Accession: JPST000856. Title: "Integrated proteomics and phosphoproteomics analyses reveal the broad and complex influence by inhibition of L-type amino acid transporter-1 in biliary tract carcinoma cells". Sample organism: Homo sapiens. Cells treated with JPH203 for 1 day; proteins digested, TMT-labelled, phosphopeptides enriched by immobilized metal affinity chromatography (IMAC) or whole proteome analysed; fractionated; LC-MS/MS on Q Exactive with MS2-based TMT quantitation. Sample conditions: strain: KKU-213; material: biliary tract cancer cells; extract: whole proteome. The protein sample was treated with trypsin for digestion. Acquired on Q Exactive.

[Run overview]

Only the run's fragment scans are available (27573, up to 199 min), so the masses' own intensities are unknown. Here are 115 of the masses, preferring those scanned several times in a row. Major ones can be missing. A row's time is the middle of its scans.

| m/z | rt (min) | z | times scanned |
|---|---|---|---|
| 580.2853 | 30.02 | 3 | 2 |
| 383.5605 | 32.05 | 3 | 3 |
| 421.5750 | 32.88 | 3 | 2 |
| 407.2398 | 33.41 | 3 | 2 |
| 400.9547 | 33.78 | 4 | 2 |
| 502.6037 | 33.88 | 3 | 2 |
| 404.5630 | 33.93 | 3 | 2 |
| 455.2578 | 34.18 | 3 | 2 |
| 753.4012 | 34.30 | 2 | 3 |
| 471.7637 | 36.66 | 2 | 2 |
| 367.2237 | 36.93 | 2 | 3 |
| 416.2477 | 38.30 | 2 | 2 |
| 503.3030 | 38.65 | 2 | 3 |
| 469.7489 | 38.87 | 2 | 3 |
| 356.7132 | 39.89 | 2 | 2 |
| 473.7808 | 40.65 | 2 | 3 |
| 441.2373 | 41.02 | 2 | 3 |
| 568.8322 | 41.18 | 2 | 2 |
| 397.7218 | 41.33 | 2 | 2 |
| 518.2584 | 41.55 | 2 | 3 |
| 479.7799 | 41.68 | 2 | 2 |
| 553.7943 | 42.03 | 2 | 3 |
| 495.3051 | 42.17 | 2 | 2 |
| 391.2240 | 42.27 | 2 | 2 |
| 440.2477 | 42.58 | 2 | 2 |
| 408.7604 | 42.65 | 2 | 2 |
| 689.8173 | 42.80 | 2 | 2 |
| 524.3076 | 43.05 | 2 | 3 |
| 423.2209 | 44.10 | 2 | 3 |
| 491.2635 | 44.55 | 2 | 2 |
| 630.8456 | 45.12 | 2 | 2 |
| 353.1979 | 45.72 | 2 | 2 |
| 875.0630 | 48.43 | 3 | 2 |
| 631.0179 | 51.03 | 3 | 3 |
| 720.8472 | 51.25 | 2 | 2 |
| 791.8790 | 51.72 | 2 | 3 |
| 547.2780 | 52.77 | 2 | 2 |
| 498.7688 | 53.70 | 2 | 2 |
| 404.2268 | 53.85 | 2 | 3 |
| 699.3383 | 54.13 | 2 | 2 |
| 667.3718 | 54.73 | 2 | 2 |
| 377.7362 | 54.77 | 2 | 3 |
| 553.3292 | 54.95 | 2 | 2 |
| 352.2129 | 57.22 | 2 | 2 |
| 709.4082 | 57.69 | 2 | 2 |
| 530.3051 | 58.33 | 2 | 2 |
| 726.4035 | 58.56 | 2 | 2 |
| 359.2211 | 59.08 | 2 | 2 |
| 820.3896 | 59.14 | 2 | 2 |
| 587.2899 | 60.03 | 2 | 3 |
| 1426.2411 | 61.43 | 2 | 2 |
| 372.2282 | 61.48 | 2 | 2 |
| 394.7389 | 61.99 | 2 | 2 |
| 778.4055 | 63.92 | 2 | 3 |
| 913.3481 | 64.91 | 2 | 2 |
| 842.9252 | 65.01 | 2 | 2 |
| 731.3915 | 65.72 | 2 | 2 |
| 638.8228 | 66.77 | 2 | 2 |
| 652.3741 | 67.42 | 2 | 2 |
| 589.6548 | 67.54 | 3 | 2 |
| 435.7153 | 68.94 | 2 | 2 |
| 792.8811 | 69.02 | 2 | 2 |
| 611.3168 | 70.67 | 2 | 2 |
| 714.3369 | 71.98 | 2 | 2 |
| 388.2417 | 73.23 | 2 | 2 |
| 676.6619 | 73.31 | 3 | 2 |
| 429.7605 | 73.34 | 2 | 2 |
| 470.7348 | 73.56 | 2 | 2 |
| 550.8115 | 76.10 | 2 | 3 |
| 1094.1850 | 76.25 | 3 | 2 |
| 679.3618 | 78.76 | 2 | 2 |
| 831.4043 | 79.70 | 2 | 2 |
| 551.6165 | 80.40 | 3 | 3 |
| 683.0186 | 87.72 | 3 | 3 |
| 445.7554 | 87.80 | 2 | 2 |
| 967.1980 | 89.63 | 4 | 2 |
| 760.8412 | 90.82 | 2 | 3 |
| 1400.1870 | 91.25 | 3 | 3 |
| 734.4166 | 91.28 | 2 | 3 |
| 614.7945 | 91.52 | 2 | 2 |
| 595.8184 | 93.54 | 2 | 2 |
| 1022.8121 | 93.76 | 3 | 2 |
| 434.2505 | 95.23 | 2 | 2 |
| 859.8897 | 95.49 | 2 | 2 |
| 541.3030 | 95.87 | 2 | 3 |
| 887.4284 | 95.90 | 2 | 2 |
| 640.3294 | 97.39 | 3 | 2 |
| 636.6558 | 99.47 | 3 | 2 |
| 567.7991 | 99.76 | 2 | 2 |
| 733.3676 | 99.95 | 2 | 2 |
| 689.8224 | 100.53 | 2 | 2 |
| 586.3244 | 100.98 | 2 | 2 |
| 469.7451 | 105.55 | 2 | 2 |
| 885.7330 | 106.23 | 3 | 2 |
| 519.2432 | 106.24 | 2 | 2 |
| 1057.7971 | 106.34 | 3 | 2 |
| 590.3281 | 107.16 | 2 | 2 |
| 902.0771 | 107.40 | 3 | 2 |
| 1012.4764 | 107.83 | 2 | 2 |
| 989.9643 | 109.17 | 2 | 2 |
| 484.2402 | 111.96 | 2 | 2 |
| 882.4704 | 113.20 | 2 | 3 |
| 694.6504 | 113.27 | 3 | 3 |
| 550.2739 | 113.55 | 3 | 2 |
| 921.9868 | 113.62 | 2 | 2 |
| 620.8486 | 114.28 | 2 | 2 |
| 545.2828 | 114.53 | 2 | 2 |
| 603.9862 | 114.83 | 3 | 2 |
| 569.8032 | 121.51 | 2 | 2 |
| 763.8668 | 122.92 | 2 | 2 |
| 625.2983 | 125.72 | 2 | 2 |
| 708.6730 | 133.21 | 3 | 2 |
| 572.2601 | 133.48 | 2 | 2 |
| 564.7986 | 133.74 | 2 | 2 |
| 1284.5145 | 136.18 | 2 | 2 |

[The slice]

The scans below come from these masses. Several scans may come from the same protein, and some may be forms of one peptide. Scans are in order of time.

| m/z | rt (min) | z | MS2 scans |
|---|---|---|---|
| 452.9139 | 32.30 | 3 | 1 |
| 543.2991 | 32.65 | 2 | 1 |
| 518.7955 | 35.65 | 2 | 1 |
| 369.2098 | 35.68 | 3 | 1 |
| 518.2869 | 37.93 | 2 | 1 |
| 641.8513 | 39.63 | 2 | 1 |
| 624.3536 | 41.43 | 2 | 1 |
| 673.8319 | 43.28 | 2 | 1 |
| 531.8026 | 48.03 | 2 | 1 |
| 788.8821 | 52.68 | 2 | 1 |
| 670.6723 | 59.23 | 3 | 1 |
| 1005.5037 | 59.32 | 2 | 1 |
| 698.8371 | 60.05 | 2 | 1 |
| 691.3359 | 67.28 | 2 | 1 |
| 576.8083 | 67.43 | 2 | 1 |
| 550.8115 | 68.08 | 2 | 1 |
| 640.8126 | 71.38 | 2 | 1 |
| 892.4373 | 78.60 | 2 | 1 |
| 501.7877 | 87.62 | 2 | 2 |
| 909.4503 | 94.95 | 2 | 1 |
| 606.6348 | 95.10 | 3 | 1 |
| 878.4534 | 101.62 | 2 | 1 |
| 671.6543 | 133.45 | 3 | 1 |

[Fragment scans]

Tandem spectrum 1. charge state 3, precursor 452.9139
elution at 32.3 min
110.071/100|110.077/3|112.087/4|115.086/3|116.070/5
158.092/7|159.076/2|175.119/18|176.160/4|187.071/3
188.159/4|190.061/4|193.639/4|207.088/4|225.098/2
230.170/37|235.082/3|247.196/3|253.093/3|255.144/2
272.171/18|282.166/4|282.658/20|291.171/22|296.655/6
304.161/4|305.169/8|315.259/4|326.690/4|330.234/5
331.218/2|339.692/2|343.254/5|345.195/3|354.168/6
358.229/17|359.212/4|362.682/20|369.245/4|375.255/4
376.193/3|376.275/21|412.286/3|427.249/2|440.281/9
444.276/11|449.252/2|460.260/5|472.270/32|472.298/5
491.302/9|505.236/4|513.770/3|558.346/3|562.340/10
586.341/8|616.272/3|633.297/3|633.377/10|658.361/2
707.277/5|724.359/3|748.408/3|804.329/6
ID: [TMT6plex]-QNHDAADK[TMT6plex] (prob. 0.99)
Protein: Heterogeneous nuclear ribonucleoprotein A0 (HNRNPA0, Q13151)
Assigned peaks: 110.071 immonium H, 230.170 tag ion, 472.270 b2, 376.275 y1, 362.682 b4^2, 358.229 b1, 444.276 a2, 562.340 y3, 633.377 y4, 491.302 y2, 305.169 b3^2, 354.168 b4-17^2, 296.655 b3-17^2, 330.234 a1, 253.093 int HD, 748.408 y5, 724.359 b4, 187.071 int DA, 159.076 int DA-28, 225.098 int HD-28

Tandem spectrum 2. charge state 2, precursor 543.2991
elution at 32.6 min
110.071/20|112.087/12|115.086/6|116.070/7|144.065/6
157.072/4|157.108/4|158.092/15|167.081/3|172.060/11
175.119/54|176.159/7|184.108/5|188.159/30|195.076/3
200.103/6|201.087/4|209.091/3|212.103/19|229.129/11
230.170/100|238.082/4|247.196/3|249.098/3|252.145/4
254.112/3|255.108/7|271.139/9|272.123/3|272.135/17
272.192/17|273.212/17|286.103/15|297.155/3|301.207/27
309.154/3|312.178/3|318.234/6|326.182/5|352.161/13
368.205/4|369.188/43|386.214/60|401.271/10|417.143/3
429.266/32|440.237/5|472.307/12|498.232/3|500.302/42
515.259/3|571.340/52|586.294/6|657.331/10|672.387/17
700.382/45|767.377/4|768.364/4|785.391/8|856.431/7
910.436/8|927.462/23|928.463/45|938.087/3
ID: [TMT6plex]-AQAAEPNR (prob. 0.99)
Protein: TAF6-like RNA polymerase II p300/CBP-associated factor-associated factor 65 kDa subunit 6L (TAF6L, Q9Y6J9)
Assigned peaks: 230.170 tag ion, 386.214 y3, 175.119 y1, 571.340 b4, 700.382 b5, 369.188 y3-17, 500.302 b3, 429.266 b2, 301.207 b1, 212.103 int PN, 273.212 a1, 672.387 a5, 272.135 y2-17, 158.092 y1-17, 112.087 immonium R-17, 472.307 a3, 657.331 y6, 401.271 a2, 271.139 int QAA, 785.391 y7, 586.294 y5, 200.103 int QA, 184.108 int PN-28, 768.364 y7-17, 368.205 y3-18, 157.108 y1-18, 201.087 int AE, 767.377 y7-18, 515.259 y4, 254.112 int AAE-18, 272.123 int AAE, 498.232 y4-17

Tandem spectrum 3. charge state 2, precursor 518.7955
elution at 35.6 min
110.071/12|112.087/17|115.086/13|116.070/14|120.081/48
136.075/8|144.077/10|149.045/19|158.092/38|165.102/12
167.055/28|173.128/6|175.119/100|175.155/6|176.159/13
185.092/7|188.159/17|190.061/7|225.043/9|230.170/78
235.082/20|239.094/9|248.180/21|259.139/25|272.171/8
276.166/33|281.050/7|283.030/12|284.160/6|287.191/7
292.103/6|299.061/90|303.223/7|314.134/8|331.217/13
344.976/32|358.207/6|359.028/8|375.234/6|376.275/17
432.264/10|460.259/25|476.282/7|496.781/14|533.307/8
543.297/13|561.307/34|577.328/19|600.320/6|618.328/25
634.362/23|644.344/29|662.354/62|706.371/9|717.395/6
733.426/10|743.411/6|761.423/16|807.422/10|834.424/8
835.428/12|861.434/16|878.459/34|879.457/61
ID: [TMT6plex]-TETTVTR (prob. 0.99)
Protein: HCLS1-associated protein X-1 (HAX1, O00165)
Assigned peaks: 175.119 y1, 230.170 tag ion, 662.354 b4, 158.092 y1-17, 561.307 b3, 276.166 y2, 644.344 b4-18, 460.259 b2, 259.139 y2-17, 634.362 a4, 577.328 y5, 112.087 immonium R-17, 761.423 b5, 331.217 b1, 543.297 b3-18, 733.426 a5, 432.264 a2, 706.371 y6, 533.307 a3, 303.223 a1, 476.282 y4, 358.207 y3-17, 375.234 y3, 743.411 b5-18

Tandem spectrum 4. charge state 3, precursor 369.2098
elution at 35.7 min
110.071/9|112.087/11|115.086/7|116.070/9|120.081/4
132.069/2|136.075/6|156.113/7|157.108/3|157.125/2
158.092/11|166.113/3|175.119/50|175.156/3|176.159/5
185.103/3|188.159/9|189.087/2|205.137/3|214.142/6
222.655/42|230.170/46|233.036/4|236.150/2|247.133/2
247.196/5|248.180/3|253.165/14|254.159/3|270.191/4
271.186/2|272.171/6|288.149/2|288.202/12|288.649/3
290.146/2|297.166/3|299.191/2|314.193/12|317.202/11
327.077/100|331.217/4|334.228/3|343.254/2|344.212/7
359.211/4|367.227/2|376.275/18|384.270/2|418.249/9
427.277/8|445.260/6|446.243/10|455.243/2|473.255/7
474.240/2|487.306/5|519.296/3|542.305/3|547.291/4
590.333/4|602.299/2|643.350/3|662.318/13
ID: [TMT6plex]-SETDLRR (prob. 0.98)
Protein: Chromodomain-helicase-DNA-binding protein 1 (CHD1, O14646)
Assigned peaks: 175.119 y1, 230.170 tag ion, 222.655 y3^2, 662.318 b4, 314.193 y2-17, 317.202 b1, 112.087 immonium R-17, 158.092 y1-17, 446.243 b2, 418.249 a2, 427.277 y3-17, 214.142 y3-17^2, 547.291 b3, 331.217 y2, 643.350 y5-17, 542.305 y4-17, 157.108 y1-18, 166.113 y2^2, 519.296 a3

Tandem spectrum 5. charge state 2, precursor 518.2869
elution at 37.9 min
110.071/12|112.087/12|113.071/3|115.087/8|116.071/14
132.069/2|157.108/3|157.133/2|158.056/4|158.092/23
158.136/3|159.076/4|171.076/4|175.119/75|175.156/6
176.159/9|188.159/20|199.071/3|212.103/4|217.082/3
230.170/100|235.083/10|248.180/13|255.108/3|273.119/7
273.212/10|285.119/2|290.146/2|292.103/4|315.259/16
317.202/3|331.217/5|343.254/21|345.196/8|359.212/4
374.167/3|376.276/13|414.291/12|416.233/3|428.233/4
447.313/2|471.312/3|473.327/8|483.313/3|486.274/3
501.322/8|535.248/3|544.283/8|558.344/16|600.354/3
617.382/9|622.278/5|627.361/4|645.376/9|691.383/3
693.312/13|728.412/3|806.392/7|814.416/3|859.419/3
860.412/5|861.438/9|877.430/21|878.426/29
ID: [TMT6plex]-LASGSTDR (prob. 0.99)
Protein: Ribosome biogenesis protein WDR12 (WDR12, Q9GZL7)
Assigned peaks: 230.170 tag ion, 175.119 y1, 158.092 y1-17, 343.254 b1, 315.259 a1, 558.344 b4, 693.312 y7, 414.291 b2, 112.087 immonium R-17, 645.376 b5, 617.382 a5, 473.327 a3, 501.322 b3, 273.119 y2-17, 622.278 y6, 627.361 b5-18, 535.248 y5, 483.313 b3-18, 374.167 y3-17, 157.108 y1-18, 728.412 b6-18, 290.146 y2

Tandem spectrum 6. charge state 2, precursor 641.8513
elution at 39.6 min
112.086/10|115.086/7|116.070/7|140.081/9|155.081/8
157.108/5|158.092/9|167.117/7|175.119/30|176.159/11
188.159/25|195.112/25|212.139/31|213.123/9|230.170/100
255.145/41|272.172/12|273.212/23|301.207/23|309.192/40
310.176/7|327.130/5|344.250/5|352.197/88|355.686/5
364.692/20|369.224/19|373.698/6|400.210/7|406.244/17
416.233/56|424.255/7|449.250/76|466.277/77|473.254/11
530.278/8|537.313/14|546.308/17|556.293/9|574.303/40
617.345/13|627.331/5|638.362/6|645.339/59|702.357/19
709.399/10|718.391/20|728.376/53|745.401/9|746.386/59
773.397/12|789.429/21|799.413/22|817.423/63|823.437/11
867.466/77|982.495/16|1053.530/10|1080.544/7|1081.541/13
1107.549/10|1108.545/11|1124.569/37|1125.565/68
ID: [TMT6plex]-ADGTATAPPPR (prob. 0.99)
Protein: E3 ubiquitin-protein ligase HUWE1 (HUWE1, Q7Z6Z7)
Assigned peaks: 230.170 tag ion, 352.197 y3-17, 466.277 y4, 867.466 y9, 449.250 y4-17, 817.423 b7, 645.339 b5, 746.386 b6, 416.233 b2, 728.376 b6-18, 255.145 y2-17, 574.303 b4, 175.119 y1, 195.112 int PP, 273.212 a1, 301.207 b1, 799.413 b7-18, 789.429 a7, 718.391 a6, 369.224 y3, 546.308 a4, 982.495 y10, 537.313 y5, 617.345 a5, 272.172 y2, 473.254 b3, 709.399 y7, 112.086 immonium R-17, 556.293 b4-18, 158.092 y1-17, 167.117 int PP-28, 638.362 y6, 627.331 b5-18, 157.108 y1-18

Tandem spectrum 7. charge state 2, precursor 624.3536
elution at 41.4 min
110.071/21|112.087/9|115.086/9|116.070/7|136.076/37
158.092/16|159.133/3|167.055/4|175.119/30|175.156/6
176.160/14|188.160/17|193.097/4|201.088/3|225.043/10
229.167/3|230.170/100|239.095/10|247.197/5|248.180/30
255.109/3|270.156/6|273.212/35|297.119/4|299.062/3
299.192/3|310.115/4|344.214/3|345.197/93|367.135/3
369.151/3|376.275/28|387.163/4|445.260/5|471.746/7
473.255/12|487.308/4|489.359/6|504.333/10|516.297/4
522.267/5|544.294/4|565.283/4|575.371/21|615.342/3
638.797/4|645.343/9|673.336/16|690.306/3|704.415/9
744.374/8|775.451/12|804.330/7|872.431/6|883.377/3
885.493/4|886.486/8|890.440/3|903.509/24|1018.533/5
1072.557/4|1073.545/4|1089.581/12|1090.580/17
ID: [TMT6plex]-N[Deamidated]QAEAQK[TMT6plex] (prob. 0.99)
Protein: Nectin-2 (NECTIN2, Q92692)
Assigned peaks: 230.170 tag ion, 345.197 b1, 376.275 y1, 903.509 y6, 575.371 y3, 673.336 b4, 775.451 y5, 473.255 b2, 504.333 y2, 704.415 y4, 645.343 a4, 886.486 y6-17, 744.374 b5, 872.431 b6, 445.260 a2, 544.294 b3, 487.308 y2-17, 885.493 y6-18, 516.297 a3, 615.342 prec-18^2

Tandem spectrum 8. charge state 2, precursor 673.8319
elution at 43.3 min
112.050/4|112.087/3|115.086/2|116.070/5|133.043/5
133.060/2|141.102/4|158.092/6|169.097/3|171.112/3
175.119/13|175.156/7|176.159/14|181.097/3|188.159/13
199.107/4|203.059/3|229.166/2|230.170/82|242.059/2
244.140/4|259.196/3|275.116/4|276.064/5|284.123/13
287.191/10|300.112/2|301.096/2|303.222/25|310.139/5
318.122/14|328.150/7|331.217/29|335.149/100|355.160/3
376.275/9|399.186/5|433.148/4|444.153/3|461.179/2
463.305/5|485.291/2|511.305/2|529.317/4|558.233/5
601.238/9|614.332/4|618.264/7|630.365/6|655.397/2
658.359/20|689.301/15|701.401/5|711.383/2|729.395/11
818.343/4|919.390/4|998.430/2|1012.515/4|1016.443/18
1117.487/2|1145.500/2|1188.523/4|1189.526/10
ID: [TMT6plex]-TPTEAPADC[Carbamidomethyl]R (prob. 0.99)
Protein: E3 ubiquitin-protein ligase HUWE1 (HUWE1, Q7Z6Z7)
Assigned peaks: 335.149 y2, 230.170 tag ion, 331.217 b1, 303.222 a1, 658.359 b4, 1016.443 y9, 689.301 y6, 318.122 y2-17, 175.119 y1, 284.123 int PAD, 729.395 b5, 601.238 y5-17, 328.150 int PTE, 618.264 y5, 630.365 a4, 158.092 y1-17, 399.186 int PTEA, 133.043 immonium C(cam), 701.401 a5, 276.064 int DC[Carbamidomethyl], 310.139 int PTE-18, 1012.515 b8, 199.107 int PT, 141.102 int AP-28, 529.317 b3, 433.148 y3-17, 919.390 y8, 818.343 y7, 112.087 immonium R-17, 169.097 int AP, 181.097 int PT-18, 355.160 int APAD, 444.153 int PADC[Carbamidomethyl], 171.112 int PT-28, 511.305 b3-18, 998.430 y9-18, 711.383 b5-18

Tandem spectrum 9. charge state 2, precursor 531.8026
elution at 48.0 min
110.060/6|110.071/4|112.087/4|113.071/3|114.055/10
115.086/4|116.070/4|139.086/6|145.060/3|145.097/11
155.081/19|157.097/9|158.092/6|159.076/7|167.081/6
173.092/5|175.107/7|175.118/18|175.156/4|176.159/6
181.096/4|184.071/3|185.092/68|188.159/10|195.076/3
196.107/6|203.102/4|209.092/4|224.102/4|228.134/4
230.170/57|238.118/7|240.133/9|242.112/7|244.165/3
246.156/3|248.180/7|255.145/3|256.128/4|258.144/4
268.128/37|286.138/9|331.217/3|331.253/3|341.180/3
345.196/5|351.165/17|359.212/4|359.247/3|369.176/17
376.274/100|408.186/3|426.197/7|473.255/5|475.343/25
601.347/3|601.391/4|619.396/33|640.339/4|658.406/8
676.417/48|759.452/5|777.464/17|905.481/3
ID: [Acetyl]-AATTGSGVK[TMT6plex] (prob. 0.99)
Protein: Ubiquitin-conjugating enzyme E2 variant 1 (UBE2V1, Q13404)
Assigned peaks: 376.274 y1, 185.092 b2, 230.170 tag ion, 676.417 y5, 268.128 b3-18, 619.396 y4, 475.343 y2, 155.081 int AT-18, 369.176 b4-18, 777.464 y6, 145.097 int AT-28, 114.055 b1, 286.138 b3, 157.097 a2, 658.406 y5-18, 175.107 int TT-28, 159.076 int TG, 426.197 b5-18, 167.081 b2-18, 759.452 y6-18, 173.092 int AT, 203.102 int TT, 258.144 a3, 601.391 y4-18, 359.247 y1-17, 145.060 int GS

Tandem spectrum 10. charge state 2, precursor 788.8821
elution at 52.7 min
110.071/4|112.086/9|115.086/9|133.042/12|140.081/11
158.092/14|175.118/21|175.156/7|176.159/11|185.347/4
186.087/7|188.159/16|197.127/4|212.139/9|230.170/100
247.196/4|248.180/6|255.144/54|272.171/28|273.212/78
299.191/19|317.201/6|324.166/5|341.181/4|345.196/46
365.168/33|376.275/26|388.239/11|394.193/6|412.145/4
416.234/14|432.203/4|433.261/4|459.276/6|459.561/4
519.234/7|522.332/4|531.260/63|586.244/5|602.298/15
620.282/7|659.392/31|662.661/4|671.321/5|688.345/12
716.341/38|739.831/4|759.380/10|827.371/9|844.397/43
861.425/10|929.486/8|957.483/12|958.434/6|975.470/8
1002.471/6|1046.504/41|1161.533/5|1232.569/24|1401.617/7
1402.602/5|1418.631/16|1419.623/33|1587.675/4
ID: [TMT6plex]-DADANAGLTSC[Carbamidomethyl]PR (prob. 0.99)
Protein: SH3 and PX domain-containing protein 2A (SH3PXD2A, Q5TCZ1)
Assigned peaks: 230.170 tag ion, 531.260 b3, 255.144 y2-17, 345.196 b1, 844.397 b7, 1046.504 y10, 716.341 b5, 272.171 y2, 1232.569 y12, 175.118 y1, 602.298 b4, 158.092 y1-17, 416.234 b2, 133.042 immonium C(cam), 688.345 a5, 957.483 b8, 388.239 a2, 861.425 y8, 827.371 b7-17, 112.086 immonium R-17, 929.486 a8, 975.470 y9, 519.234 y4, 186.087 int AN, 620.282 y5, 317.201 a1, 958.434 y9-17, 1161.533 y11, 432.203 y3

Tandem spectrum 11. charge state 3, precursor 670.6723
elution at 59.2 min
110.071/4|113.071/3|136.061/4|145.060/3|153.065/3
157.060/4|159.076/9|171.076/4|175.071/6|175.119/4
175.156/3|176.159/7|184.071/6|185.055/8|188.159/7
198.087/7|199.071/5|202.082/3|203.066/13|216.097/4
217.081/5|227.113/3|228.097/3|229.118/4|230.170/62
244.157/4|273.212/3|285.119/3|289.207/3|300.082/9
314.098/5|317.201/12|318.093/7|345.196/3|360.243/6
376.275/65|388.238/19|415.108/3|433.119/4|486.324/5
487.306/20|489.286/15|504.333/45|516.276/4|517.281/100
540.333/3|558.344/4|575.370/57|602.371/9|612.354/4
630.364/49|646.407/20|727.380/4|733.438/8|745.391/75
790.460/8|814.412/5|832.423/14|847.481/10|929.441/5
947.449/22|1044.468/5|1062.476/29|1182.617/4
ID: [TMT6plex]-SAEIDSDDTGGSAAQK[TMT6plex] (prob. 0.99)
Protein: Kinesin-1 heavy chain (KIF5B, P33176)
Assigned peaks: 517.281 b3, 745.391 b5, 376.275 y1, 230.170 tag ion, 575.370 y3, 630.364 b4, 504.333 y2, 1062.476 b8, 947.449 b7, 646.407 y4, 487.306 y2-17, 388.238 b2, 489.286 a3, 832.423 b6, 203.066 int DS, 317.201 b1, 847.481 y7, 159.076 int TG, 602.371 a4, 300.082 int DSD-18, 185.055 int DS-18, 790.460 y6, 733.438 y5, 318.093 int DSD, 198.087 int TGG-18, 184.071 int GGS-18, 360.243 a2, 175.071 int DS-28, 199.071 int DT-18, 217.081 int DT, 929.441 b7-18, 814.412 b6-18, 1044.468 b8-18, 486.324 y2-18, 612.354 b4-18, 229.118 int ID, 244.157 y2-17^2, 558.344 y3-17, 727.380 b5-18, 216.097 int TGG, 433.119 int DSDD, 289.207 a1, 202.082 int GGS, 145.060 int GS

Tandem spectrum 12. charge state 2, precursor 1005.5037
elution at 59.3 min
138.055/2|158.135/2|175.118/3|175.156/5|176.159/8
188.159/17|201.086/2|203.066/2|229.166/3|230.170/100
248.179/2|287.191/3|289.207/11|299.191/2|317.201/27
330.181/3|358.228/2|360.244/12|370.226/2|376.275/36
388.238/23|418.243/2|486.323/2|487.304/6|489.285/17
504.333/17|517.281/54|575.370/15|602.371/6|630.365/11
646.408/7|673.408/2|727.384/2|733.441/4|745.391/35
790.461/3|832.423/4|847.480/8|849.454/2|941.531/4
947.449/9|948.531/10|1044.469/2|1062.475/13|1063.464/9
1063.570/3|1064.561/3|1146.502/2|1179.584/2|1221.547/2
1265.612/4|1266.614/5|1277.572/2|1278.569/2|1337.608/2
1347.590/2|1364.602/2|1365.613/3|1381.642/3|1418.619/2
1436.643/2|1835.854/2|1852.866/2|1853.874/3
Same neutral mass as scan 11, in a different charge state and at about the same time. Shared peaks include that scan's b8, y1, y2, y3, y4, y5, y6 and y7.
ID: [TMT6plex]-SAEIDSDDTGGSAAQK[TMT6plex] (prob. 0.99)
Protein: Kinesin-1 heavy chain (KIF5B, P33176)
Assigned peaks: 230.170 tag ion, 517.281 b3, 376.275 y1, 745.391 b5, 317.201 b1, 388.238 b2, 489.285 a3, 504.333 y2, 575.370 y3, 1062.475 b8, 360.244 a2, 289.207 a1, 630.365 b4, 948.531 y8, 947.449 b7, 847.480 y7, 646.408 y4, 602.371 a4, 487.304 y2-17, 1266.614 y11 13C, 1265.612 y11, 733.441 y5, 832.423 b6, 790.461 y6, 1365.613 b12 13C, 370.226 b2-18, 1278.569 b11 13C, 1044.469 b8-18, 1364.602 b12, 486.323 y2-18, 201.086 int AE, 727.384 b5-18, 1277.572 b11, 203.066 int DS

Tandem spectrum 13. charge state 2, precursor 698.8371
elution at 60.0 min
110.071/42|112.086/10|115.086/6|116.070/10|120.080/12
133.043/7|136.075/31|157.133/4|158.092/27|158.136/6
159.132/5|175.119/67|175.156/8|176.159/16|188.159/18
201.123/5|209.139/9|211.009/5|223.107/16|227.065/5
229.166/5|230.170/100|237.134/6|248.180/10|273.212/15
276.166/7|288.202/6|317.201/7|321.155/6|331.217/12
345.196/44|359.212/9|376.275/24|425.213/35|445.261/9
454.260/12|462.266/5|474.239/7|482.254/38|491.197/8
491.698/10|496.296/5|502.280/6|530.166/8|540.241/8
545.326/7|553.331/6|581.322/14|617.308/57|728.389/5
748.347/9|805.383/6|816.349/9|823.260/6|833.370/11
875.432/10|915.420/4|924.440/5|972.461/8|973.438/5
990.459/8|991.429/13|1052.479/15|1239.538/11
ID: [TMT6plex]-DHVFEDSYR (prob. 0.99)
Protein: E3 ubiquitin-protein ligase HUWE1 (HUWE1, Q7Z6Z7)
Assigned peaks: 230.170 tag ion, 175.119 y1, 345.196 b1, 110.071 immonium H, 482.254 b2, 425.213 y3, 136.075 immonium Y, 158.092 y1-17, 1052.479 y8, 581.322 b3, 454.260 a2, 120.080 immonium F, 112.086 immonium R-17, 816.349 y6, 209.139 int HV-28, 540.241 y4, 972.461 b6, 317.201 a1, 321.155 y2-17, 553.331 a3, 237.134 int HV, 728.389 b4, 915.420 y7

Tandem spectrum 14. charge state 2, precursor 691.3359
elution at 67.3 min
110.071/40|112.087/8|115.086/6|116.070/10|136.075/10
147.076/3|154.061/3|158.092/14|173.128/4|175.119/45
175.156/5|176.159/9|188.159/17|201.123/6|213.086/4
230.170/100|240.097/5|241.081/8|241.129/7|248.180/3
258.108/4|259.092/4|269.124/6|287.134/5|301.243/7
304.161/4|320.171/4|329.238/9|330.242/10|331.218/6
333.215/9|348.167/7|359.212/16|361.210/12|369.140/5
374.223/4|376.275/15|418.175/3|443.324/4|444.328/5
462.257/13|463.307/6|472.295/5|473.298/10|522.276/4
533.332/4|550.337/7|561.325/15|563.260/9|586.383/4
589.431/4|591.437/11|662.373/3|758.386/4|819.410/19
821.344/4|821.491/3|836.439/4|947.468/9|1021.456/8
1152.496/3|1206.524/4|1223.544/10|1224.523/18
ID: [TMT6plex]-MTVEEQMER (prob. 0.99)
Protein: Pleckstrin homology domain-containing family A member 5 (PLEKHA5, Q9HAU0)
Assigned peaks: 230.170 tag ion, 175.119 y1, 819.410 b5, 561.325 b3, 158.092 y1-17, 462.257 b2, 361.210 b1, 947.468 b6, 333.215 a1, 563.260 y4, 112.087 immonium R-17, 1021.456 y8, 287.134 y2-17, 533.332 a3, 821.344 y6, 304.161 y2, 418.175 y3-17

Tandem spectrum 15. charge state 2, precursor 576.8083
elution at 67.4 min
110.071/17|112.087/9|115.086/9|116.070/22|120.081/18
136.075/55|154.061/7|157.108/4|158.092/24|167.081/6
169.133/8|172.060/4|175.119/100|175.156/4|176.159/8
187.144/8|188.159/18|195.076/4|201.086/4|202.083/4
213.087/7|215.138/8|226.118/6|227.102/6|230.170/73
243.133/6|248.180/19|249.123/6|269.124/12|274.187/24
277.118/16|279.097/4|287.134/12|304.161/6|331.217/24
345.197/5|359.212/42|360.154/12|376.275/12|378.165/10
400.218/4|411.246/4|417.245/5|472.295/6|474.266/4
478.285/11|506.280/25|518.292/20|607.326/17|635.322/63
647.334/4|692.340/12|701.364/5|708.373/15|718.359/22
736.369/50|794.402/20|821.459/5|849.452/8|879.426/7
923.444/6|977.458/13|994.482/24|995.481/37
ID: [TMT6plex]-EFETIER (prob. 0.99)
Protein: Chromodomain-helicase-DNA-binding protein 1 (CHD1, O14646) (or a close relative)
Assigned peaks: 175.119 y1, 230.170 tag ion, 635.322 b3, 736.369 b4, 359.212 b1, 506.280 b2, 158.092 y1-17, 331.217 a1, 718.359 b4-18, 794.402 y6, 518.292 y4, 120.081 immonium F, 607.326 a3, 277.118 int FE, 708.373 a4, 360.154 int FET-18, 287.134 y2-17, 478.285 a2, 378.165 int FET, 112.087 immonium R-17, 187.144 int TI-28, 215.138 int TI, 849.452 b5, 249.123 int FE-28, 304.161 y2, 243.133 int IE, 821.459 a5, 417.245 y3, 400.218 y3-17, 157.108 y1-18, 647.334 y5

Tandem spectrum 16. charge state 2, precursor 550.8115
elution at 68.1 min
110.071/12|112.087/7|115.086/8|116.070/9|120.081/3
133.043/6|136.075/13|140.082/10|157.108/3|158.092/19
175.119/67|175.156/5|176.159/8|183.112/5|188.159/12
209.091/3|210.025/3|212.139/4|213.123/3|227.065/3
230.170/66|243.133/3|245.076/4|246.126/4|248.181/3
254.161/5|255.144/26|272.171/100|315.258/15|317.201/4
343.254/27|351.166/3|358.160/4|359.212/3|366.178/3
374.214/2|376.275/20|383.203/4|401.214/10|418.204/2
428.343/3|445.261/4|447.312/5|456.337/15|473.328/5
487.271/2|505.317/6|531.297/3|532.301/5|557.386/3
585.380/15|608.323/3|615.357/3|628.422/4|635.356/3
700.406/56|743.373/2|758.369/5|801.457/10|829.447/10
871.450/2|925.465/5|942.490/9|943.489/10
ID: [TMT6plex]-LLEDEPR (prob. 0.99)
Protein: AT-rich interactive domain-containing protein 1B (ARID1B, Q8NFD5) (or a close relative)
Assigned peaks: 272.171 y2, 175.119 y1, 230.170 tag ion, 700.406 b4, 343.254 b1, 255.144 y2-17, 158.092 y1-17, 456.337 b2, 315.258 a1, 585.380 b3, 829.447 b5, 401.214 y3, 801.457 a5, 112.087 immonium R-17, 758.369 y6, 254.161 y2-18, 358.160 int LED, 383.203 y3-18, 245.076 int ED, 557.386 a3, 428.343 a2, 157.108 y1-18, 227.065 int ED-18, 243.133 int LE

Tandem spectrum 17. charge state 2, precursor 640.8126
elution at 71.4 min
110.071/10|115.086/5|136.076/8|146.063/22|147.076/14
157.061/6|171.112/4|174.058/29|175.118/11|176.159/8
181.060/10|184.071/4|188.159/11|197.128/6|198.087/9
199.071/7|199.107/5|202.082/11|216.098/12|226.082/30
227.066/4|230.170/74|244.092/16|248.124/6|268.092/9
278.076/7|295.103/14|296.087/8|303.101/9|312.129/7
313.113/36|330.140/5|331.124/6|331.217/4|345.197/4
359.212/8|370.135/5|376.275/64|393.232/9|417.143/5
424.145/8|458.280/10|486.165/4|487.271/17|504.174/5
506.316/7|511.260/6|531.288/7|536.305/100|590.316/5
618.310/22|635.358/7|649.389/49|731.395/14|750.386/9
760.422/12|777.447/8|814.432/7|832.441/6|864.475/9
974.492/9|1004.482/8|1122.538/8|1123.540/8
ID: [Acetyl]-MENSQLC[Carbamidomethyl]K[TMT6plex] (prob. 0.99)
Protein: Heterogeneous nuclear ribonucleoprotein A0 (HNRNPA0, Q13151)
Assigned peaks: 536.305 y2, 230.170 tag ion, 376.275 y1, 649.389 y3, 313.113 int ENS-18, 174.058 b1, 146.063 a1, 760.422 y4-17, 303.101 b2, 864.475 y5, 777.447 y4, 312.129 int NSQ-18, 331.124 int ENS, 504.174 b4, 330.140 int NSQ, 417.143 b3, 486.165 b4-18

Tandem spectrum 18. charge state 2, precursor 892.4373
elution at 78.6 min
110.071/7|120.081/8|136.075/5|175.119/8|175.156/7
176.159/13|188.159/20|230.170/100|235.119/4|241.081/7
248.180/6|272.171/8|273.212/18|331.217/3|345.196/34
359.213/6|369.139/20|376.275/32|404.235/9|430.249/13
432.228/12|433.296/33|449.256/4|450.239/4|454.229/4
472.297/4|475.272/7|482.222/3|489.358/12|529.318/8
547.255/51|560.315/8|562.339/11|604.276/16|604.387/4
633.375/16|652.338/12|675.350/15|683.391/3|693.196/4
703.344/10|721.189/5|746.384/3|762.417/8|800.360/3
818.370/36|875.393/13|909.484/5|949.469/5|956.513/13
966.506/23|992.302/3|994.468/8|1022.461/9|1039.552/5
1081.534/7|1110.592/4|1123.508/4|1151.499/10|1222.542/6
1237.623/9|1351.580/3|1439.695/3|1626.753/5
ID: [TMT6plex]-DSDGVDGFEAEGK[TMT6plex] (prob. 0.99)
Protein: Zinc finger RNA-binding protein (ZFR, Q96KR1)
Assigned peaks: 230.170 tag ion, 547.255 b3, 818.370 b6, 345.196 b1, 433.296 y2, 376.275 y1, 966.506 y7, 604.276 b4, 633.375 y4, 675.350 a5, 875.393 b7, 432.228 b2, 562.339 y3, 1151.499 b9, 703.344 b5, 404.235 a2, 1237.623 y10, 1022.461 b8, 994.468 a8, 762.417 y5, 120.081 immonium F, 1081.534 y8, 1222.542 b10, 909.484 y6, 1123.508 a9, 800.360 b6-18, 1351.580 b11

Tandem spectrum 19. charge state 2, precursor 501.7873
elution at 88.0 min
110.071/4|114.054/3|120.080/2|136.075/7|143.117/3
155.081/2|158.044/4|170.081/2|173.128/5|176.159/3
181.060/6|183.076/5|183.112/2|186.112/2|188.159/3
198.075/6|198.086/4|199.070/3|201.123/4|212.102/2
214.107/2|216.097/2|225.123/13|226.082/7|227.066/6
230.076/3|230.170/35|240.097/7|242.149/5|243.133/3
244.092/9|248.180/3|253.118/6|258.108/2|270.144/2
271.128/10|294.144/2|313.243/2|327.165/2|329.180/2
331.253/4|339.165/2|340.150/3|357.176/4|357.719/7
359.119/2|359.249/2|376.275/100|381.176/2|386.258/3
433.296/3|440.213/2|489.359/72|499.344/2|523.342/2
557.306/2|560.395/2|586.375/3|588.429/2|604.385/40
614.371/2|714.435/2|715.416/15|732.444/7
ID: [Acetyl]-DDAAVLK[TMT6plex] (prob. 0.30)
Protein: Testis-specific serine/threonine-protein kinase 1 (TSSK1B, Q9BXA7), if the peptide is right
Assigned peaks: 376.275 y1, 489.359 y2, 230.170 tag ion, 242.149 int AAV, 357.176 int DAAV, 158.044 b1, 258.108 int DAA, 588.429 y3, 359.249 y1-17

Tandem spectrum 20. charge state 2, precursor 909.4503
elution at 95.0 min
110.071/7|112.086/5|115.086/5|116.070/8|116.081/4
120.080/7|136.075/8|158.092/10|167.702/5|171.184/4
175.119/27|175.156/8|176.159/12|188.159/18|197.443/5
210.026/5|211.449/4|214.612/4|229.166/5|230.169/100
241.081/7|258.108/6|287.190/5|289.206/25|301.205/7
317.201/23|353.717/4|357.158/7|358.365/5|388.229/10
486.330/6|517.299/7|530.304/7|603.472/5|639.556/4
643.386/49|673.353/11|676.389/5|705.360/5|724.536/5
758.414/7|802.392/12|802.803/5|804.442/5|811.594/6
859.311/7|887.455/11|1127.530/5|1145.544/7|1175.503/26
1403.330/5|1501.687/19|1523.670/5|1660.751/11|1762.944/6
ID: [TMT6plex]-SPMQEEEDLAAGVGR (prob. 0.99)
Protein: Ubiquitin carboxyl-terminal hydrolase BAP1 (BAP1, Q92560)
Assigned peaks: 230.169 tag ion, 643.386 y7, 175.119 y1, 1175.503 b8, 289.206 a1, 317.201 b1, 1501.687 y14, 802.392 b5, 887.455 y9, 673.353 b4, 158.092 y1-17, 388.229 y4, 517.299 a3, 1145.544 y11, 530.304 y6, 758.414 y8, 357.158 int PMQ, 258.108 int QE, 1127.530 y11-18, 112.086 immonium R-17

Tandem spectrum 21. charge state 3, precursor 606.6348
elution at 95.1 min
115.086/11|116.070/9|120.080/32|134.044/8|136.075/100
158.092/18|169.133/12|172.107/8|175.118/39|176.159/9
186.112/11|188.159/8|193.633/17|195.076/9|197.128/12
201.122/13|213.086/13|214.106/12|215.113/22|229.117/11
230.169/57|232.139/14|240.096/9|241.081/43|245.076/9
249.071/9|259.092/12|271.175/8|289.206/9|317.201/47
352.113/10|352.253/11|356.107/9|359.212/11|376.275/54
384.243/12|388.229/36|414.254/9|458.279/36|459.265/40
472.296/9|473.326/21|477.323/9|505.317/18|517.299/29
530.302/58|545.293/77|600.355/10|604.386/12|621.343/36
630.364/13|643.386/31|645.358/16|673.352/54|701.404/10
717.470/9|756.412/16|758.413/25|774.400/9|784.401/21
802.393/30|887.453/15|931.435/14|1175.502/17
Same neutral mass as scan 20, at another charge and at about the same time. Shared peaks include that scan's b5, b8, y1, y4, y6, y7, y8 and y9.
ID: [TMT6plex]-SPMQEEEDLAAGVGR (prob. 0.99)
Protein: Ubiquitin carboxyl-terminal hydrolase BAP1 (BAP1, Q92560)
Assigned peaks: 545.293 b3, 530.302 y6, 230.169 tag ion, 673.352 b4, 317.201 b1, 241.081 int EE-18, 459.265 y5, 175.118 y1, 388.229 y4, 643.386 y7, 802.393 b5, 517.299 a3, 758.413 y8, 215.113 y2-17, 158.092 y1-17, 1175.502 b8, 645.358 a4, 887.453 y9, 232.139 y2, 931.435 b6, 201.122 int DL-28, 259.092 int EE, 229.117 int DL, 774.400 a5, 245.076 int ED, 289.206 a1, 414.254 b2

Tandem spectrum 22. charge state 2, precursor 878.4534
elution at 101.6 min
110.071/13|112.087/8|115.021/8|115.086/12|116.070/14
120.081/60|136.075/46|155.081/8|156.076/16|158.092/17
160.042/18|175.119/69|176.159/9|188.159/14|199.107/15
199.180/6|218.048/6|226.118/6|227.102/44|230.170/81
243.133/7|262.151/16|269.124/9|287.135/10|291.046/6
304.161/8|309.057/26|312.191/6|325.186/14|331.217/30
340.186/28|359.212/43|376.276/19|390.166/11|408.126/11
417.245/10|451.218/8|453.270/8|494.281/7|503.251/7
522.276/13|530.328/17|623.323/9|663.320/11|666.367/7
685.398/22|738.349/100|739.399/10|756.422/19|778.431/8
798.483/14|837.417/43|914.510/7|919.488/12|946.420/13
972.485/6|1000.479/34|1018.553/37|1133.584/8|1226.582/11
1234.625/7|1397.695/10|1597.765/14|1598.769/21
ID: [TMT6plex]-EYTDVYPEIIER (prob. 0.99)
Protein: Melanoma-associated antigen D2 (MAGED2, Q9UNF1) (or a close relative)
Assigned peaks: 738.349 b4, 230.170 tag ion, 175.119 y1, 136.075 immonium Y, 227.102 int PE, 837.417 b5, 359.212 b1, 1018.553 y8, 1000.479 b6, 331.217 a1, 340.186 int PEI, 756.422 y6, 530.328 y4, 158.092 y1-17, 199.107 int PE-28, 522.276 b2, 919.488 y7, 390.166 int YPE, 1226.582 b8, 739.399 y6-17, 417.245 y3, 287.135 y2-17, 1397.695 y11, 623.323 b3, 304.161 y2, 453.270 int PEII, 112.087 immonium R-17, 1133.584 y9, 1234.625 y10, 503.251 int YPEI, 243.133 int EI, 494.281 a2, 972.485 a6

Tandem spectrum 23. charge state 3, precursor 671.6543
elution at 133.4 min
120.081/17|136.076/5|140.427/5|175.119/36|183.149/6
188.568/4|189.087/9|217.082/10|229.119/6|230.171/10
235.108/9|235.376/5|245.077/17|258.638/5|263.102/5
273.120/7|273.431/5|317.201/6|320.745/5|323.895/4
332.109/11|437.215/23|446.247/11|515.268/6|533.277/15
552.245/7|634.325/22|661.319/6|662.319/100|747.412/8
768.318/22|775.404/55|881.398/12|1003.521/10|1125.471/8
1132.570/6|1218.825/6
ID: [TMT6plex]-SESELIDELSEDFDR (prob. 0.99)
Protein: Isoform 5 of Calpastatin (CAST, P20810-5) (or a close relative)
Assigned peaks: 662.319 b4, 775.404 b5, 175.119 y1, 437.215 y3, 634.325 a4, 768.318 y6, 120.081 immonium F, 245.077 int DE, 533.277 b3, 881.398 y7, 332.109 int SED, 446.247 b2, 1003.521 b7, 230.171 tag ion, 217.082 int ES, 235.108 int DF-28, 189.087 int ES-28, 1125.471 y9, 747.412 a5, 552.245 y4, 273.120 y2-17, 229.119 int ID, 515.268 b3-18, 317.201 b1, 1132.570 b8, 263.102 int DF

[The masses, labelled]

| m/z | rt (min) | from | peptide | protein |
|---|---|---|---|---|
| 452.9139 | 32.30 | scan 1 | [TMT6plex]-QNHDAADK[TMT6plex] | HNRNPA0 |
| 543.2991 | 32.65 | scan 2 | [TMT6plex]-AQAAEPNR | TAF6L |
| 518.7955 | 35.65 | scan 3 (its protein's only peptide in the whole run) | [TMT6plex]-TETTVTR | HAX1 (rests on one peptide) |
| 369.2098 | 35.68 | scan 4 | [TMT6plex]-SETDLRR | CHD1 |
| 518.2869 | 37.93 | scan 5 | [TMT6plex]-LASGSTDR | WDR12 |
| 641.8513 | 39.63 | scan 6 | [TMT6plex]-ADGTATAPPPR | HUWE1 |
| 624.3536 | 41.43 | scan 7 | [TMT6plex]-N[Deamidated]QAEAQK[TMT6plex] | NECTIN2 |
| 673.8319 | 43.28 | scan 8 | [TMT6plex]-TPTEAPADC[Carbamidomethyl]R | HUWE1 |
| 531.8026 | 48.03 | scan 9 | [Acetyl]-AATTGSGVK[TMT6plex] | UBE2V1 |
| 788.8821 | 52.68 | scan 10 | [TMT6plex]-DADANAGLTSC[Carbamidomethyl]PR | SH3PXD2A |
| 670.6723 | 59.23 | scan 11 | [TMT6plex]-SAEIDSDDTGGSAAQK[TMT6plex] | KIF5B |
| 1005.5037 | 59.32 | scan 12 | [TMT6plex]-SAEIDSDDTGGSAAQK[TMT6plex] | KIF5B |
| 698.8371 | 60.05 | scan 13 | [TMT6plex]-DHVFEDSYR | HUWE1 |
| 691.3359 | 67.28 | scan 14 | [TMT6plex]-MTVEEQMER | PLEKHA5 |
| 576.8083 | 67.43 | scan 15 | [TMT6plex]-EFETIER | CHD1 (or a close relative) |
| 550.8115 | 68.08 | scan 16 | [TMT6plex]-LLEDEPR | ARID1B (or a close relative) |
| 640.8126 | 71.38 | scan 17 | [Acetyl]-MENSQLC[Carbamidomethyl]K[TMT6plex] | HNRNPA0 |
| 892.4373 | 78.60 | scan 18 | [TMT6plex]-DSDGVDGFEAEGK[TMT6plex] | ZFR |
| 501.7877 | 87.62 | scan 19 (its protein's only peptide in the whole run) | [Acetyl]-DDAAVLK[TMT6plex] (only a guess) | TSSK1B, if the peptide is right (rests on one peptide) |
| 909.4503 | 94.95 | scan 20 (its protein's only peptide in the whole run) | [TMT6plex]-SPMQEEEDLAAGVGR | BAP1 (rests on one peptide) |
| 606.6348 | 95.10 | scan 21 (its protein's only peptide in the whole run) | [TMT6plex]-SPMQEEEDLAAGVGR | BAP1 (rests on one peptide) |
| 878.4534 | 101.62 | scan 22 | [TMT6plex]-EYTDVYPEIIER | MAGED2 (or a close relative) |
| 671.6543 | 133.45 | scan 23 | [TMT6plex]-SESELIDELSEDFDR | CAST (or a close relative) |

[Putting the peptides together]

- Scans 1 and 17: 2 peptides of Heterogeneous nuclear ribonucleoprotein A0 (HNRNPA0, Q13151). These scans cover residues 1-8 and 147-154 of its 305 residues.
- Scans 4 and 15: 2 peptides of Chromodomain-helicase-DNA-binding protein 1 (CHD1, O14646). These scans cover residues 270-276 and 1161-1167 of its 1710 residues. 1 of the peptides could also come from a close relative.
- Scans 6, 8 and 13: 3 peptides of E3 ubiquitin-protein ligase HUWE1 (HUWE1, Q7Z6Z7). These scans cover residues 11-20, 707-717 and 4024-4032 of its 4374 residues.